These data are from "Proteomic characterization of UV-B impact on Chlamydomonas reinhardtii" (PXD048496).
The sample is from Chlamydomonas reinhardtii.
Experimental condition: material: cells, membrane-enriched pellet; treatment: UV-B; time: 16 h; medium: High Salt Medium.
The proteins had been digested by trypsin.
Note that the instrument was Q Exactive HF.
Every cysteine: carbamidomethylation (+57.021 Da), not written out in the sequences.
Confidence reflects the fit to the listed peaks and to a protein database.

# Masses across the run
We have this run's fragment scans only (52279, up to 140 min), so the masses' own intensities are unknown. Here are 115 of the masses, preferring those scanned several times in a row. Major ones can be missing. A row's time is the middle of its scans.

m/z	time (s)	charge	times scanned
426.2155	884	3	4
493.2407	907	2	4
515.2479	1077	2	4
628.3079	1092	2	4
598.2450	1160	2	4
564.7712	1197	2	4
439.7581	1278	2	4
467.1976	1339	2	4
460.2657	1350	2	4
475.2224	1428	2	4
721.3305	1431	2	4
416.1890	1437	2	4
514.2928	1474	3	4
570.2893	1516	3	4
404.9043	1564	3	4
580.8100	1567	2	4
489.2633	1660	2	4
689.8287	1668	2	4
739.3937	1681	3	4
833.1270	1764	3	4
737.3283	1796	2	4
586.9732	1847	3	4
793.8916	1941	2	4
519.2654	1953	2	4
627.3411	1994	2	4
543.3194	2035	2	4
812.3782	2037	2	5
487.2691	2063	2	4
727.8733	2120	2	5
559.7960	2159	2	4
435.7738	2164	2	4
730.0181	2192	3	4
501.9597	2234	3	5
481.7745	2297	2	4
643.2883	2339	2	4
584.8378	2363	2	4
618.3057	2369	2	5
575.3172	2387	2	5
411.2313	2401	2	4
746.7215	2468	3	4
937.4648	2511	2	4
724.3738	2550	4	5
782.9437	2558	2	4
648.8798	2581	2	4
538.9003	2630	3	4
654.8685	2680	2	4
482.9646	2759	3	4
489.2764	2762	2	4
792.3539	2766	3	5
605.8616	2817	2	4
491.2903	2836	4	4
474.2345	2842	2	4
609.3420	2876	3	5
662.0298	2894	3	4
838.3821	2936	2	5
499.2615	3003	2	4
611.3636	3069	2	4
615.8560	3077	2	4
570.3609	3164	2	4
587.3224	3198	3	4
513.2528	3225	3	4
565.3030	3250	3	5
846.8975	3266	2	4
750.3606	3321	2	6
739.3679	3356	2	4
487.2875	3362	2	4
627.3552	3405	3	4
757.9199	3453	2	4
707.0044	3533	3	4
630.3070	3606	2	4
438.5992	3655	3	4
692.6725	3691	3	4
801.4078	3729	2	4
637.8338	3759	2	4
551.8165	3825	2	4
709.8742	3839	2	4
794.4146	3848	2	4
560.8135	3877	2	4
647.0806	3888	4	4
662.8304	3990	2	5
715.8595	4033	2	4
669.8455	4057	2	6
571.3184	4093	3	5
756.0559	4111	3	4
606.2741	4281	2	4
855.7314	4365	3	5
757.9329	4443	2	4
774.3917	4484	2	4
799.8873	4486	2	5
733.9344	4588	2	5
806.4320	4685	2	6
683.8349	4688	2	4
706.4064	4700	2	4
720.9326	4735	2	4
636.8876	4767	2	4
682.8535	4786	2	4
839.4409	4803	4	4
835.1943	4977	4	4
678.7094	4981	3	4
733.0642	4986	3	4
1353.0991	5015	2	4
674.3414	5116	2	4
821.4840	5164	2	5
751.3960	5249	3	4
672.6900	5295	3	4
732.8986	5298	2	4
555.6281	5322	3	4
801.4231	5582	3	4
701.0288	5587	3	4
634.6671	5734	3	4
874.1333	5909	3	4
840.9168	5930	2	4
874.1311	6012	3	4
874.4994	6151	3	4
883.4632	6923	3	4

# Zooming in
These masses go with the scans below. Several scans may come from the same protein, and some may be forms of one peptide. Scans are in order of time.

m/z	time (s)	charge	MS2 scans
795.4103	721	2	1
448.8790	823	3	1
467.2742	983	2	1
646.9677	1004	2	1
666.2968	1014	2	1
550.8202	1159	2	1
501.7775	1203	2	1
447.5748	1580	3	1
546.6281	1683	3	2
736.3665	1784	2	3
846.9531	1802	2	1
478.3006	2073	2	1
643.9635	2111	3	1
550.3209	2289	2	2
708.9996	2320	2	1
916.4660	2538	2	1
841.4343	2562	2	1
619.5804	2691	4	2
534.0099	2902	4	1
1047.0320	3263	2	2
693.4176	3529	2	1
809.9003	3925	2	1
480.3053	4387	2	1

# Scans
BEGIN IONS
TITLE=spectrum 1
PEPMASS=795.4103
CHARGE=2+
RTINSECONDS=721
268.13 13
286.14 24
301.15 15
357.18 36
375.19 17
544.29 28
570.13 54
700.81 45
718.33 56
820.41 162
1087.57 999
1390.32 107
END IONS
Interpreted peaks:
286.14: b3-H2O
301.15: internal-TAQ
357.18: b4-H2O
375.19: b4
544.29: y13++
820.41: y10
1087.57: y13
Best candidate: TTTAQPAVSAASSGAAAK - low
Protein: Uncharacterized protein (CHLRE_17g696350v5, A8IQZ0), if the peptide is right

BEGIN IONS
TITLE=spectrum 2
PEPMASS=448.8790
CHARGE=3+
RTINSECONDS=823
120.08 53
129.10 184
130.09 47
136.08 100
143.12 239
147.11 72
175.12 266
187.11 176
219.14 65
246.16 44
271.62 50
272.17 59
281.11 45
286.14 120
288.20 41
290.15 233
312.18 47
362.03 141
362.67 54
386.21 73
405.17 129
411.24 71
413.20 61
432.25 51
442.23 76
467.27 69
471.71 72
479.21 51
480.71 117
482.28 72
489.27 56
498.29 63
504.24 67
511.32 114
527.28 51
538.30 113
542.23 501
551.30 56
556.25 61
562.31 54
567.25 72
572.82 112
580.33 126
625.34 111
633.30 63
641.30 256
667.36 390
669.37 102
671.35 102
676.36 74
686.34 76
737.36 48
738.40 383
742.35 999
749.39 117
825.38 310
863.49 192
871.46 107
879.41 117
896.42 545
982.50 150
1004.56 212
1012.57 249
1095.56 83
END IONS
Interpreted peaks:
143.12: a2
175.12: y1
271.62: y4++
286.14: b3
290.15: y2
362.67: y6-H2O++
405.17: y3
471.71: y8-H2O++
480.71: y8++
542.23: y4
641.30: y5
742.35: y6
825.38: y7-CH4SO
896.42: y8-CH4SO
Best candidate: GLDVAM[+15.9949]TVHDDR - very high
Protein: Aminomethyltransferase (CHLRE_03g193750v5, A0A2K3DYI9)

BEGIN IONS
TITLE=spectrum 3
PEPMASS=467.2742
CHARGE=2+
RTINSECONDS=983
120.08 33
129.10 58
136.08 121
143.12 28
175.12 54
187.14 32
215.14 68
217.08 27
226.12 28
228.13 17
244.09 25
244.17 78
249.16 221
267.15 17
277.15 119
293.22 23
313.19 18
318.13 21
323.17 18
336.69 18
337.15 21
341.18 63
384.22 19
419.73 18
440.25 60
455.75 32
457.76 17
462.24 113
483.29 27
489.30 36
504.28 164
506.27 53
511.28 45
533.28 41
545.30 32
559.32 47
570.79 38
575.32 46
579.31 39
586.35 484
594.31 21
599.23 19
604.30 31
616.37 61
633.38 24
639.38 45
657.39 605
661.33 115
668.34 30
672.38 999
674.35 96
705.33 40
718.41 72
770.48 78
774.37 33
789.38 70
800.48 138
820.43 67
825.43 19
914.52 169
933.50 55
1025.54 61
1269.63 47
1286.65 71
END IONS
Interpreted peaks:
129.10: y1-H2O
136.08: imm. Y
226.12: internal-APG
249.16: a2
277.15: b2
341.18: internal-PGSV
440.25: internal-PGSVV
489.30: y5
586.35: y6
639.38: y7-H2O
657.39: y7
770.48: y8
Best candidate: YLAPGSVVK - very high
Protein: Hydroxyproline-rich cell wall protein (CHLRE_16g693601v5, A0A2K3CSD6)

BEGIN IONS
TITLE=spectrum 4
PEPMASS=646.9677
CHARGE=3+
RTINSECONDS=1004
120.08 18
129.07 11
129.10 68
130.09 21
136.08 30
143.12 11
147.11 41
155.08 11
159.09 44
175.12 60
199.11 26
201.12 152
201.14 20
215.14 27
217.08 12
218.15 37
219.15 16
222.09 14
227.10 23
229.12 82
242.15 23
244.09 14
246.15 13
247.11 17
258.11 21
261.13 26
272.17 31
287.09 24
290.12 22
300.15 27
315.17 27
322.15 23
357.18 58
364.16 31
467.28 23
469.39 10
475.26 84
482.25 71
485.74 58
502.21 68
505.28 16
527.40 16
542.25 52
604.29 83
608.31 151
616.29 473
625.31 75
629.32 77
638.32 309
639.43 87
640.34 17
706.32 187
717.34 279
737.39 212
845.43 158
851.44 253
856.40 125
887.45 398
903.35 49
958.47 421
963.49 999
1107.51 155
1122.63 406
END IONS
Interpreted peaks:
129.07: b2
136.08: imm. Y
175.12: y1
475.26: y4
482.25: y8++
638.32: y5
737.39: y6
963.49: y8
Best candidate: GAQDDM[+15.9949]DKVPEVYSNVR - high
Protein: FAD-binding domain-containing protein (CHLRE_11g468350v5, A0A2K3D846)

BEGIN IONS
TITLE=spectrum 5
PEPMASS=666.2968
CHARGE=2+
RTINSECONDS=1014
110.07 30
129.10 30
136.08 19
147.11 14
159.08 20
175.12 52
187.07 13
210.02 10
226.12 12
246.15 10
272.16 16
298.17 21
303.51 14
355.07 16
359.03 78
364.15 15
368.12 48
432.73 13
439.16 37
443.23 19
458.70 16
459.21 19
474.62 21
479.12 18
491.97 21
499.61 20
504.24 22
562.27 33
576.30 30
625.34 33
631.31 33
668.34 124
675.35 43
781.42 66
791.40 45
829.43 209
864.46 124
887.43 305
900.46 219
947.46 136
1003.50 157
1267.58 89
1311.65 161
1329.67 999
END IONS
Interpreted peaks:
175.12: y1
187.07: b2
576.30: y4
675.35: y5
887.43: y7
Best candidate: ADEEPDVLCQR - moderate
Protein: Uncharacterized protein (CHLRE_07g315400v5, A8I699), if the peptide is right

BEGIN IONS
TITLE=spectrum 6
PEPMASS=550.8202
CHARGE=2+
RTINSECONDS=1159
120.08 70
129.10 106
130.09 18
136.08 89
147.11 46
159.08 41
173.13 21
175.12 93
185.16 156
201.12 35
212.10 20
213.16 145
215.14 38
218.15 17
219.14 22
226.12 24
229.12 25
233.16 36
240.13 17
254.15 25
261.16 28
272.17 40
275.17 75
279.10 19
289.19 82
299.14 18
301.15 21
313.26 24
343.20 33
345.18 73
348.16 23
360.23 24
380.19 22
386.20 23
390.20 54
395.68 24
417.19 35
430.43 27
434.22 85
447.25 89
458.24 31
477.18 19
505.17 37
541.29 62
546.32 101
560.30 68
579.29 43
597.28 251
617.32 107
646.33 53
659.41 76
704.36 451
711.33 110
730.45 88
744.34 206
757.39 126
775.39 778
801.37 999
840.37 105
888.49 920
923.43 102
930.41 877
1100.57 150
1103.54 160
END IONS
Interpreted peaks:
129.10: y1-H2O
130.09: y1-NH3
147.11: y1
185.16: a2
201.12: y2-NH3
213.16: b2
218.15: y2
275.17: y3
390.20: y4
560.30: y6
617.32: y7
704.36: y8
757.39: y9-H2O
775.39: y9
888.49: y10
Best candidate: VLIASGGIDGAK - very high
Protein: Acyl-coenzyme A oxidase (CHLRE_16g687350v5, A0A2K3CUM5)
Likely co-fragmented peptide: TAEGFYCVR (2+, m/z 551.75): y1 175.12, y3 434.22, y4 597.28, y5 744.34, y6 801.37, y7 930.41

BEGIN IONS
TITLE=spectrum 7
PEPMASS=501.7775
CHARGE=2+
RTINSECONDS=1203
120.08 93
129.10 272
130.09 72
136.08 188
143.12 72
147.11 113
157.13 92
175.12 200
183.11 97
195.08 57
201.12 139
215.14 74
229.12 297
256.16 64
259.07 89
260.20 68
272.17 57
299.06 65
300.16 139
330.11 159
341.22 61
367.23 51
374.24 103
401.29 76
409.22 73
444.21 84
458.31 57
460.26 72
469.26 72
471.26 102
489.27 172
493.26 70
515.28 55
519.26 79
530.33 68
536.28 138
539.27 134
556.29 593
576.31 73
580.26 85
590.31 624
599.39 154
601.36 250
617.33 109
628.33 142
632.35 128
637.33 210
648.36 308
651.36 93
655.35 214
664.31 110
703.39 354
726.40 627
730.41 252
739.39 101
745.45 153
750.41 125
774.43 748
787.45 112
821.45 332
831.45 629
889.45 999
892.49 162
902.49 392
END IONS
Interpreted peaks:
129.10: y1-H2O
130.09: y1-NH3
147.11: y1
201.12: a2
229.12: b2
260.20: y2
300.16: b3
374.24: y3
444.21: internal-LTDN
471.26: y4-H2O
489.27: y4
493.26: p-NH3++
590.31: y5
703.39: y6
774.43: y7
889.45: y8
Best candidate: LDALTDNIK - very high
Protein: Hydroxyproline-rich cell wall protein (CHLRE_16g693601v5, A0A2K3CSD6)

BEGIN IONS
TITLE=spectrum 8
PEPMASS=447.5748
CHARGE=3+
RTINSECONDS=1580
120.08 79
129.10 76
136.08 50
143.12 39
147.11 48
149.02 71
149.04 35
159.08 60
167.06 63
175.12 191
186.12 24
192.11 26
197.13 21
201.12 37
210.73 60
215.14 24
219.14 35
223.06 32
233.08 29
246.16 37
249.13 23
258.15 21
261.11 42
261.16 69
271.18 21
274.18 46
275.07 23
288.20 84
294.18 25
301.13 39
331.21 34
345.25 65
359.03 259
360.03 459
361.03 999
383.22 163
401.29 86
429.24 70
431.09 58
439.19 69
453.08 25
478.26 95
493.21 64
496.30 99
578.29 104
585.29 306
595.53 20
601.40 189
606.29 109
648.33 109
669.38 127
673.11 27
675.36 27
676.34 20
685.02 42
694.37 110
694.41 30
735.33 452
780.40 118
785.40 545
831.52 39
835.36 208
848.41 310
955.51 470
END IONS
Interpreted peaks:
175.12: y1
271.18: y2-NH3
288.20: y2
478.26: y8++
585.29: y4
785.40: y6
955.51: y8
Best candidate: SAGGIGLSIHCIR - moderate
Protein: Ribonucleoside-diphosphate reductase (CHLRE_12g492950v5, A8JDR3), if the peptide is right

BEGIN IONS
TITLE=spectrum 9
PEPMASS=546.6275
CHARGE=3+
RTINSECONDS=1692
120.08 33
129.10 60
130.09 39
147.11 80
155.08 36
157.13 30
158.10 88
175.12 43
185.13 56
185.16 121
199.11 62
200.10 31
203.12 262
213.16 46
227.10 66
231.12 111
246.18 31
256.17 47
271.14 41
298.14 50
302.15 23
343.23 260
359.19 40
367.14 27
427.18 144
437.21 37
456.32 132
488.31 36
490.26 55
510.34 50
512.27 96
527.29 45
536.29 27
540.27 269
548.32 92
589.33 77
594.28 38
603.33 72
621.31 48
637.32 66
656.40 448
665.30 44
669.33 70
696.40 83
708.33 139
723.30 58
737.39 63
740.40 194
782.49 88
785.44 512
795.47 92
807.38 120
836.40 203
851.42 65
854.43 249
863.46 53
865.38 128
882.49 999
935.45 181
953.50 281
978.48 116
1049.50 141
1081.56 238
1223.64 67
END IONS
Interpreted peaks:
129.10: y1-H2O
130.09: y1-NH3
147.11: y1
200.10: internal-AAG
203.12: a2
231.12: b2
246.18: y2
256.17: internal-LAA
271.14: internal-AAAG
367.14: internal-NHD
488.31: y4
603.33: y5
737.39: b15-H2O++
740.40: y6
854.43: y7
953.50: y8
1081.56: y10
1223.64: y12
Best candidate: MVLAAAGAVNHDELVK - very high
Protein: mitochondrial processing peptidase (CHLRE_12g523850v5, A8J5P7)

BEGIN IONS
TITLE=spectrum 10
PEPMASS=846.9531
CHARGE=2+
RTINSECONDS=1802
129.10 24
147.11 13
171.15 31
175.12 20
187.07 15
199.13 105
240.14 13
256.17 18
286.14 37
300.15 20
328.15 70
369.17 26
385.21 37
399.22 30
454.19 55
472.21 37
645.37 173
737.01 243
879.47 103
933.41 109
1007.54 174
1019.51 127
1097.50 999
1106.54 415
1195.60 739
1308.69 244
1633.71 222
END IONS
Interpreted peaks:
129.10: y1-H2O
147.11: y1
171.15: a2
256.17: b3
286.14: internal-VGE
300.15: internal-GEI
385.21: b4
399.22: internal-VGEI
645.37: y5
879.47: y7
1007.54: y9
1195.60: y11
1308.69: y12
Best candidate: VVGEITSGAFSPCLKK - high
Protein: Aminomethyltransferase (CHLRE_03g193750v5, A0A2K3DYI9)

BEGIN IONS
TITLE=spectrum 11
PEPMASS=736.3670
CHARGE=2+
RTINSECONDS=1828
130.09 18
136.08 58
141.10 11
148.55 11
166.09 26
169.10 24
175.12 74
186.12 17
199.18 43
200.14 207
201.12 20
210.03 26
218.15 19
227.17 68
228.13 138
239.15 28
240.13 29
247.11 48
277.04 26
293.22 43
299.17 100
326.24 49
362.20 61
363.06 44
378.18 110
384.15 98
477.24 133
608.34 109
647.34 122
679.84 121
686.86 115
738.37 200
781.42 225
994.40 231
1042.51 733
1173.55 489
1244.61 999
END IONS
Interpreted peaks:
130.09: y1-NH3
136.08: imm. Y
200.14: a2
201.12: y2-NH3
218.15: y2
228.13: b2
299.17: b3
608.34: y5
1042.51: y9
1173.55: y10
Best candidate: NIAMGYVDKDFAK - high
Protein: Aminomethyltransferase (CHLRE_03g193750v5, A0A2K3DYI9)

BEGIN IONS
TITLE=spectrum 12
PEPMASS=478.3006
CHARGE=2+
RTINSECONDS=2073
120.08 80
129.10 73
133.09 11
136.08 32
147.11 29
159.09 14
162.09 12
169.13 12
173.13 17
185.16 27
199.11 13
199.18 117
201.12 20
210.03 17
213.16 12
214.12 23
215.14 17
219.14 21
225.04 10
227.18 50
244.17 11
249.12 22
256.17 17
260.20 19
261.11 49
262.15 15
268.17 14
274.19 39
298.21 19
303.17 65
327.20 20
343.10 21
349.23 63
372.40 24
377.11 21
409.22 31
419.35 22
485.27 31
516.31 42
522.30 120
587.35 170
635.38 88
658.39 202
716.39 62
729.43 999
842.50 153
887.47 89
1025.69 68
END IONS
Interpreted peaks:
199.18: a2
214.12: internal-AAA
227.18: b2
256.17: internal-LAA
274.19: y2
298.21: b3
327.20: internal-LAAA
516.31: y4
587.35: y5
658.39: y6
729.43: y7
842.50: y8
Best candidate: LLAAALEVR - very high
Protein: RNB domain-containing protein (CHLRE_03g208100v5, A0A2K3DYW2)

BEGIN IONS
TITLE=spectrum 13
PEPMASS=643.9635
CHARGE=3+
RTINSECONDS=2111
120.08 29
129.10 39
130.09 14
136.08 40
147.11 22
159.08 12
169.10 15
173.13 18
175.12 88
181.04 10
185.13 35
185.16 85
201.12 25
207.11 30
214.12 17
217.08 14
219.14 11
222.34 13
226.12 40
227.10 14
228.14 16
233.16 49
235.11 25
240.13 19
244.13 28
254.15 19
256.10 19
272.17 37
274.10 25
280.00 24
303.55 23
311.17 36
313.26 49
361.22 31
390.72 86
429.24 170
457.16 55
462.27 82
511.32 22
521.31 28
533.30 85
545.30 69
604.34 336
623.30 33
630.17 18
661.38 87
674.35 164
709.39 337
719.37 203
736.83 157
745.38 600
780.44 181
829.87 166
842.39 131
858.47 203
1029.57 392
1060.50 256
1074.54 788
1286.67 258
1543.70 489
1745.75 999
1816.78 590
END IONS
Interpreted peaks:
120.08: imm. F
159.08: internal-AS
175.12: y1
185.13: b2
226.12: internal-GSV-H2O
244.13: internal-GSV
254.15: b3-H2O
274.10: internal-ASD
361.22: y3
462.27: y4
533.30: y5
604.34: y6
719.37: y7
736.83: y14++
829.87: y16++
1060.50: b11
1543.70: y15
1745.75: y17
1816.78: y18
Best candidate: LASDAFGSVPDEDAATSVR + a sodium ion in place of a proton (+21.982 Da) (site open) - high
Protein: mitochondrial processing peptidase (CHLRE_12g523850v5, A8J5P7)

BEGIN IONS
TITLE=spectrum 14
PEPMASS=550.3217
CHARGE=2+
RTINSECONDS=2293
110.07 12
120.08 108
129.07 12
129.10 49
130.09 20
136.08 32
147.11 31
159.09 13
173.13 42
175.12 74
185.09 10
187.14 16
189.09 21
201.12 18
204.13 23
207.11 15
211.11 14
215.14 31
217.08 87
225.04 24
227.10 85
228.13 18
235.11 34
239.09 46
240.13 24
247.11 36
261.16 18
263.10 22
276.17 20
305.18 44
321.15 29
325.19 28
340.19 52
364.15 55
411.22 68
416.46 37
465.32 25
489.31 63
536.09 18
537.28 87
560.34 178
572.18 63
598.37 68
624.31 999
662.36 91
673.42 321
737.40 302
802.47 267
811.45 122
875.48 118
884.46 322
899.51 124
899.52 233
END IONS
Interpreted peaks:
129.10: y1-H2O
130.09: y1-NH3
147.11: y1
173.13: a2
201.12: b2
204.13: y2
305.18: y3
340.19: internal-PEL
489.31: y5
560.34: y6
673.42: y7
802.47: y8
899.52: y9
Best candidate: LSPELAALTGK - very high
Protein: Uncharacterized protein (A8JGT2)
Likely co-fragmented peptide: TDFISFNTR (2+, m/z 550.77): y1 175.12, b2 217.08, b3 364.15, y4 537.28, y5 624.31, y6 737.40, y7 884.46

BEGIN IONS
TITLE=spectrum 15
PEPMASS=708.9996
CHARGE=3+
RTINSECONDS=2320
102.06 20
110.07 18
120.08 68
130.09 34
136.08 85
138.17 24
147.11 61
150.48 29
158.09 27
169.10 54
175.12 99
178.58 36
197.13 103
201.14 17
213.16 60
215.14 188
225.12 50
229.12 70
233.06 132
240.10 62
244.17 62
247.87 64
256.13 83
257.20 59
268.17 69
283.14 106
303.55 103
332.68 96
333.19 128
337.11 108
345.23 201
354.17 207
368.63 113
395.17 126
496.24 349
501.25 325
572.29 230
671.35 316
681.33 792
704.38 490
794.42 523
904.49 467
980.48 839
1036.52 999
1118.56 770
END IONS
Interpreted peaks:
102.06: a1
136.08: imm. Y
158.09: y1-NH3
175.12: y1
215.14: a2
225.12: b2-H2O
333.19: y3
354.17: b3-H2O
496.24: y4
681.33: y6
794.42: y7
1036.52: y10
Best candidate: ELEVEVENM[+15.9949]GGQLNAYTGR - high
Protein: mitochondrial processing peptidase (CHLRE_12g523850v5, A8J5P7)

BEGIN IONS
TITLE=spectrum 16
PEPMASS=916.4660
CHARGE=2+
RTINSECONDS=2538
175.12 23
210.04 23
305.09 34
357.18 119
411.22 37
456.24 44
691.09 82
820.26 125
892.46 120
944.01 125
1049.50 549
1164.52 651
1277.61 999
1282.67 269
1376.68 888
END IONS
Interpreted peaks:
175.12: y1
357.18: b4
456.24: b5
1049.50: y10
1164.52: y11
1277.61: y12
1376.68: y13
Best candidate: VGAEVVIDSGCATVAEVR - high
Protein: Uncharacterized protein (CHLRE_02g141100v5, A8J0N1)

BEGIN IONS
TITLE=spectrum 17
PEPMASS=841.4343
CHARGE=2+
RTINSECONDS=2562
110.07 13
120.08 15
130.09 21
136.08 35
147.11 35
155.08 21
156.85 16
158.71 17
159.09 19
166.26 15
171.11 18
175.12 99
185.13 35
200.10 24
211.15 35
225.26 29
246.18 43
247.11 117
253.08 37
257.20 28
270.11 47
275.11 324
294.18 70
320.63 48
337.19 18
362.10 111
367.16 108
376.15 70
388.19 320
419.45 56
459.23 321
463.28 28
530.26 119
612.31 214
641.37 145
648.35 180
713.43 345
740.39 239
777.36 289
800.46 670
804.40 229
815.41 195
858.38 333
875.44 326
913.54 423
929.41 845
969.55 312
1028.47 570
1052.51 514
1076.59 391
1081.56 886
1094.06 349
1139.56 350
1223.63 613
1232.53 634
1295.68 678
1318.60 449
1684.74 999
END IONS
Relative to scan 9, this peptide measures about 43.99 Da heavier. Shared peaks include that scan's y1, y2, y6, y10 and y12. Moved by the same mass: that scan's b2 to 275.11.
Interpreted peaks:
110.07: imm. H
130.09: y1-NH3
147.11: y1
200.10: internal-AAG
246.18: y2
247.11: a2
275.11: b2
388.19: b3
459.23: b4
530.26: b5
740.39: y6
1081.56: y10
1223.63: y12
Best candidate: [+27.9949]-M[+15.9949]VLAAAGAVNHDELVK - moderate
Protein: mitochondrial processing peptidase (CHLRE_12g523850v5, A8J5P7), if the peptide is right

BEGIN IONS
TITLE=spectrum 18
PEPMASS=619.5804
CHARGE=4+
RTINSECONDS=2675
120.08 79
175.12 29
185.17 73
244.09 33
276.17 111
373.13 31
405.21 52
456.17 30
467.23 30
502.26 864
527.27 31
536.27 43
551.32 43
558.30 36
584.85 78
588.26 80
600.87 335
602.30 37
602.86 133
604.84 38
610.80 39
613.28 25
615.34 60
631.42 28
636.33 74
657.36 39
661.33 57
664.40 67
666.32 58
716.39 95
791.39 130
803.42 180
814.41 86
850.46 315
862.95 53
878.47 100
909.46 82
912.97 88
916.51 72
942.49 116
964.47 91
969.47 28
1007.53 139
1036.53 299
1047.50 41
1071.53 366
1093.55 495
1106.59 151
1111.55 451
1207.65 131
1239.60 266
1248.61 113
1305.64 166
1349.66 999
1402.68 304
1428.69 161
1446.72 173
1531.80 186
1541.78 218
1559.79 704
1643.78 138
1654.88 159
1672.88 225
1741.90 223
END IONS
Interpreted peaks:
120.08: imm. F
175.12: y1
276.17: y2
405.21: y3
502.26: y4
558.30: b15+++
602.30: b5
615.34: y5
661.33: internal-PIDHTP
666.32: b12-H2O++
716.39: y6
803.42: y7
916.51: y8
1093.55: b10-H2O
1111.55: b10
1248.61: b11
1349.66: b12
1428.69: b13-H2O
1446.72: b13
1531.80: a14
1541.78: b14-H2O
1559.79: b14
1654.88: b15-H2O
1672.88: b15
1741.90: b16-H2O
Best candidate: FSNPRPSPIDHTPLLSTLPETR - very high
Protein: mitochondrial processing peptidase (CHLRE_12g523850v5, A8J5P7)

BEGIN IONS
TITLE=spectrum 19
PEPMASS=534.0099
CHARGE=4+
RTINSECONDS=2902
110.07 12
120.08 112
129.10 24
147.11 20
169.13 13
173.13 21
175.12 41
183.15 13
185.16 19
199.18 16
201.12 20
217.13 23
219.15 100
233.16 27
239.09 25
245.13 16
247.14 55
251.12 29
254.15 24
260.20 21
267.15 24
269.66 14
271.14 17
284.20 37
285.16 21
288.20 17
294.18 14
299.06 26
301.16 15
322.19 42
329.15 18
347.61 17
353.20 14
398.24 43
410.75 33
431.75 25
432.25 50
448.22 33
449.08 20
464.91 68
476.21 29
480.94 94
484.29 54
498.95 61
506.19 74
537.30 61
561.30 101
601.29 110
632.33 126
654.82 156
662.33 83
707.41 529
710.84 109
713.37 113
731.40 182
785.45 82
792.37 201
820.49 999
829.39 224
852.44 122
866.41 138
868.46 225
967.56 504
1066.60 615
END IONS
Interpreted peaks:
110.07: imm. H
120.08: imm. F
175.12: y1
254.15: b3-H2O
432.25: y4
561.30: y5
632.33: y6
654.82: y12++
731.40: y7
792.37: y14++
868.46: y8
Best candidate: ASLMFFQDSTHHVAESIGR - high
Protein: mitochondrial processing peptidase (CHLRE_12g523850v5, A8J5P7)

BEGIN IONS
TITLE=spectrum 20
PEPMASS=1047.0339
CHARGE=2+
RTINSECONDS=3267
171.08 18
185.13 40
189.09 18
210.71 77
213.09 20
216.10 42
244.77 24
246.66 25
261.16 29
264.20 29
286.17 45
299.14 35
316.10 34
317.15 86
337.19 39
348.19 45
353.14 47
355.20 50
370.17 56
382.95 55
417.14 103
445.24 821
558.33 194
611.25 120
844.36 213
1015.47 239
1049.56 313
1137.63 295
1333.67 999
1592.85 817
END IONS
Interpreted peaks:
185.13: b2
261.16: y2
286.17: b3
299.14: internal-PSN
317.15: internal-TSQ
348.19: y3
355.20: b4-H2O
445.24: y4
558.33: y5
1049.56: y10
Best candidate: LATSQPDLSMATGYVIPSNK - high
Protein: Hydroxyproline-rich cell wall protein (CHLRE_16g693601v5, A0A2K3CSD6)

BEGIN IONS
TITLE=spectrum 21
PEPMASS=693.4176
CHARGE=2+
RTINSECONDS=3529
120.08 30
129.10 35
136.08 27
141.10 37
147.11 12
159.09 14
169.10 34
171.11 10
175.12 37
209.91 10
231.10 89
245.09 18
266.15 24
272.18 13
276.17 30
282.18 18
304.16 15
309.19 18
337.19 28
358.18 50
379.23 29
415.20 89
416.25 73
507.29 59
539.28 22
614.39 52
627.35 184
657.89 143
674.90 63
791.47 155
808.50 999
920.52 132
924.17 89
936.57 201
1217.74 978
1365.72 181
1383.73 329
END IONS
Interpreted peaks:
141.10: a2
169.10: b2
175.12: y1
266.15: b3
282.18: internal-PAL
309.19: a4
337.19: b4
379.23: internal-PPAL
507.29: internal-PPALQ
614.39: y6
657.89: y13++
791.47: y8-NH3
808.50: y8
936.57: y9
1217.74: y12
Best candidate: APPALQPPLAALAR - very high
Protein: Acyl-coenzyme A oxidase (CHLRE_16g687350v5, A0A2K3CUM5)

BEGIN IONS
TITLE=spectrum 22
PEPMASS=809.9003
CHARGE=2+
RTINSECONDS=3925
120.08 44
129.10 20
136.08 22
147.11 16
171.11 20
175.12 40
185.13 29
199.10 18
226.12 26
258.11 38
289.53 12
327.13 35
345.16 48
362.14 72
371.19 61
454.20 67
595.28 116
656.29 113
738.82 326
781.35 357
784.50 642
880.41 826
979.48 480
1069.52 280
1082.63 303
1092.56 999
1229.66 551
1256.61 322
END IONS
Interpreted peaks:
120.08: imm. F
136.08: imm. Y
171.11: internal-VA
175.12: y1
345.16: b4-H2O
595.28: y5
781.35: y7
880.41: y8
979.48: y9
1092.56: y10
Best candidate: GGFTYLVVADEAYGR at M+1 - high
Protein: Uncharacterized protein (CHLRE_04g224750v5, A8IT48)

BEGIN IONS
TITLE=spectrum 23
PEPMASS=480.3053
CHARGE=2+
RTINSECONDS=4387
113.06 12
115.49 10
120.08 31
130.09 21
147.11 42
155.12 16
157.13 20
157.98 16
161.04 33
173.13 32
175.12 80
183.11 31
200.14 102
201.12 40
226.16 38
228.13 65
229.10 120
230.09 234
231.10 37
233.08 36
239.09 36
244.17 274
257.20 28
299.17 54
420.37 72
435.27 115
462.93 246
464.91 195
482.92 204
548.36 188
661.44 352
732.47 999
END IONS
Interpreted peaks:
120.08: imm. F
175.12: y1
200.14: a2
228.13: b2
299.17: b3
435.27: y3
548.36: y4
661.44: y5
732.47: y6
Best candidate: NLAIIFLR - very high
Protein: J domain-containing protein (CHLRE_02g110250v5, A0A2K3E2V5)

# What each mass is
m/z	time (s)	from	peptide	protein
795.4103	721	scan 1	TTTAQPAVSAASSGAAAK (uncertain)	Uncharacterized protein (A8IQZ0), if the peptide is right
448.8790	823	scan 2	GLDVAM[+15.9949]TVHDDR	Aminomethyltransferase (A0A2K3DYI9)
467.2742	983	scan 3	YLAPGSVVK	Hydroxyproline-rich cell wall protein (A0A2K3CSD6)
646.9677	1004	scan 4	GAQDDM[+15.9949]DKVPEVYSNVR	FAD-binding domain-containing protein (A0A2K3D846)
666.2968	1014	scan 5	ADEEPDVLCQR (uncertain)	Uncharacterized protein (A8I699), if the peptide is right
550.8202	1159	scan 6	VLIASGGIDGAK	Acyl-coenzyme A oxidase (A0A2K3CUM5)
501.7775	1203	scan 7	LDALTDNIK	Hydroxyproline-rich cell wall protein (A0A2K3CSD6)
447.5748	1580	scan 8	SAGGIGLSIHCIR (uncertain)	Ribonucleoside-diphosphate reductase (A8JDR3), if the peptide is right
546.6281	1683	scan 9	MVLAAAGAVNHDELVK	mitochondrial processing peptidase (A8J5P7)
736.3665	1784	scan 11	NIAMGYVDKDFAK	Aminomethyltransferase (A0A2K3DYI9)
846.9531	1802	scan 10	VVGEITSGAFSPCLKK	Aminomethyltransferase (A0A2K3DYI9)
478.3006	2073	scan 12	LLAAALEVR	RNB domain-containing protein (A0A2K3DYW2)
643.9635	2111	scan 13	LASDAFGSVPDEDAATSVR plus a sodium ion in place of a proton (+21.982 Da), site not determined	mitochondrial processing peptidase (A8J5P7)
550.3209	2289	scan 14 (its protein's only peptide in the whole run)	LSPELAALTGK	Uncharacterized protein (A8JGT2) (rests on one peptide)
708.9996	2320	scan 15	ELEVEVENM[+15.9949]GGQLNAYTGR	mitochondrial processing peptidase (A8J5P7)
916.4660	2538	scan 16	VGAEVVIDSGCATVAEVR	Uncharacterized protein (A8J0N1)
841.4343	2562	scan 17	[+27.9949]-M[+15.9949]VLAAAGAVNHDELVK (uncertain)	mitochondrial processing peptidase (A8J5P7), if the peptide is right
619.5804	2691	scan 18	FSNPRPSPIDHTPLLSTLPETR	mitochondrial processing peptidase (A8J5P7)
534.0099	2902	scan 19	ASLMFFQDSTHHVAESIGR	mitochondrial processing peptidase (A8J5P7)
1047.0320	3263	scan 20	LATSQPDLSMATGYVIPSNK	Hydroxyproline-rich cell wall protein (A0A2K3CSD6)
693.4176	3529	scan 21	APPALQPPLAALAR	Acyl-coenzyme A oxidase (A0A2K3CUM5)
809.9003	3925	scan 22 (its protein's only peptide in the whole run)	GGFTYLVVADEAYGR at M+1	Uncharacterized protein (A8IT48) (rests on one peptide)
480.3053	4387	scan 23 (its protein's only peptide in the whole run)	NLAIIFLR	J domain-containing protein (A0A2K3E2V5) (rests on one peptide)

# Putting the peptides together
- Scans 2, 10 and 11: 3 peptides of Aminomethyltransferase (CHLRE_03g193750v5, A0A2K3DYI9). These scans cover residues 176-187 and 354-382 of its 419 residues.
- Scans 3, 7 and 20: 3 peptides of Hydroxyproline-rich cell wall protein (CHLRE_16g693601v5, A0A2K3CSD6). These scans cover residues 41-78 of its 393 residues.
- Scans 6 and 21: 2 peptides of Acyl-coenzyme A oxidase (CHLRE_16g687350v5, A0A2K3CUM5). These scans cover residues 305-316 and 546-559 of its 632 residues.
- Scans 9, 13, 15, 18 and 19: 5 peptides of mitochondrial processing peptidase (CHLRE_12g523850v5, A8J5P7). These scans cover residues 39-60, 120-138, 241-275 and 412-430 of its 495 residues. Scan 17 may belong here too.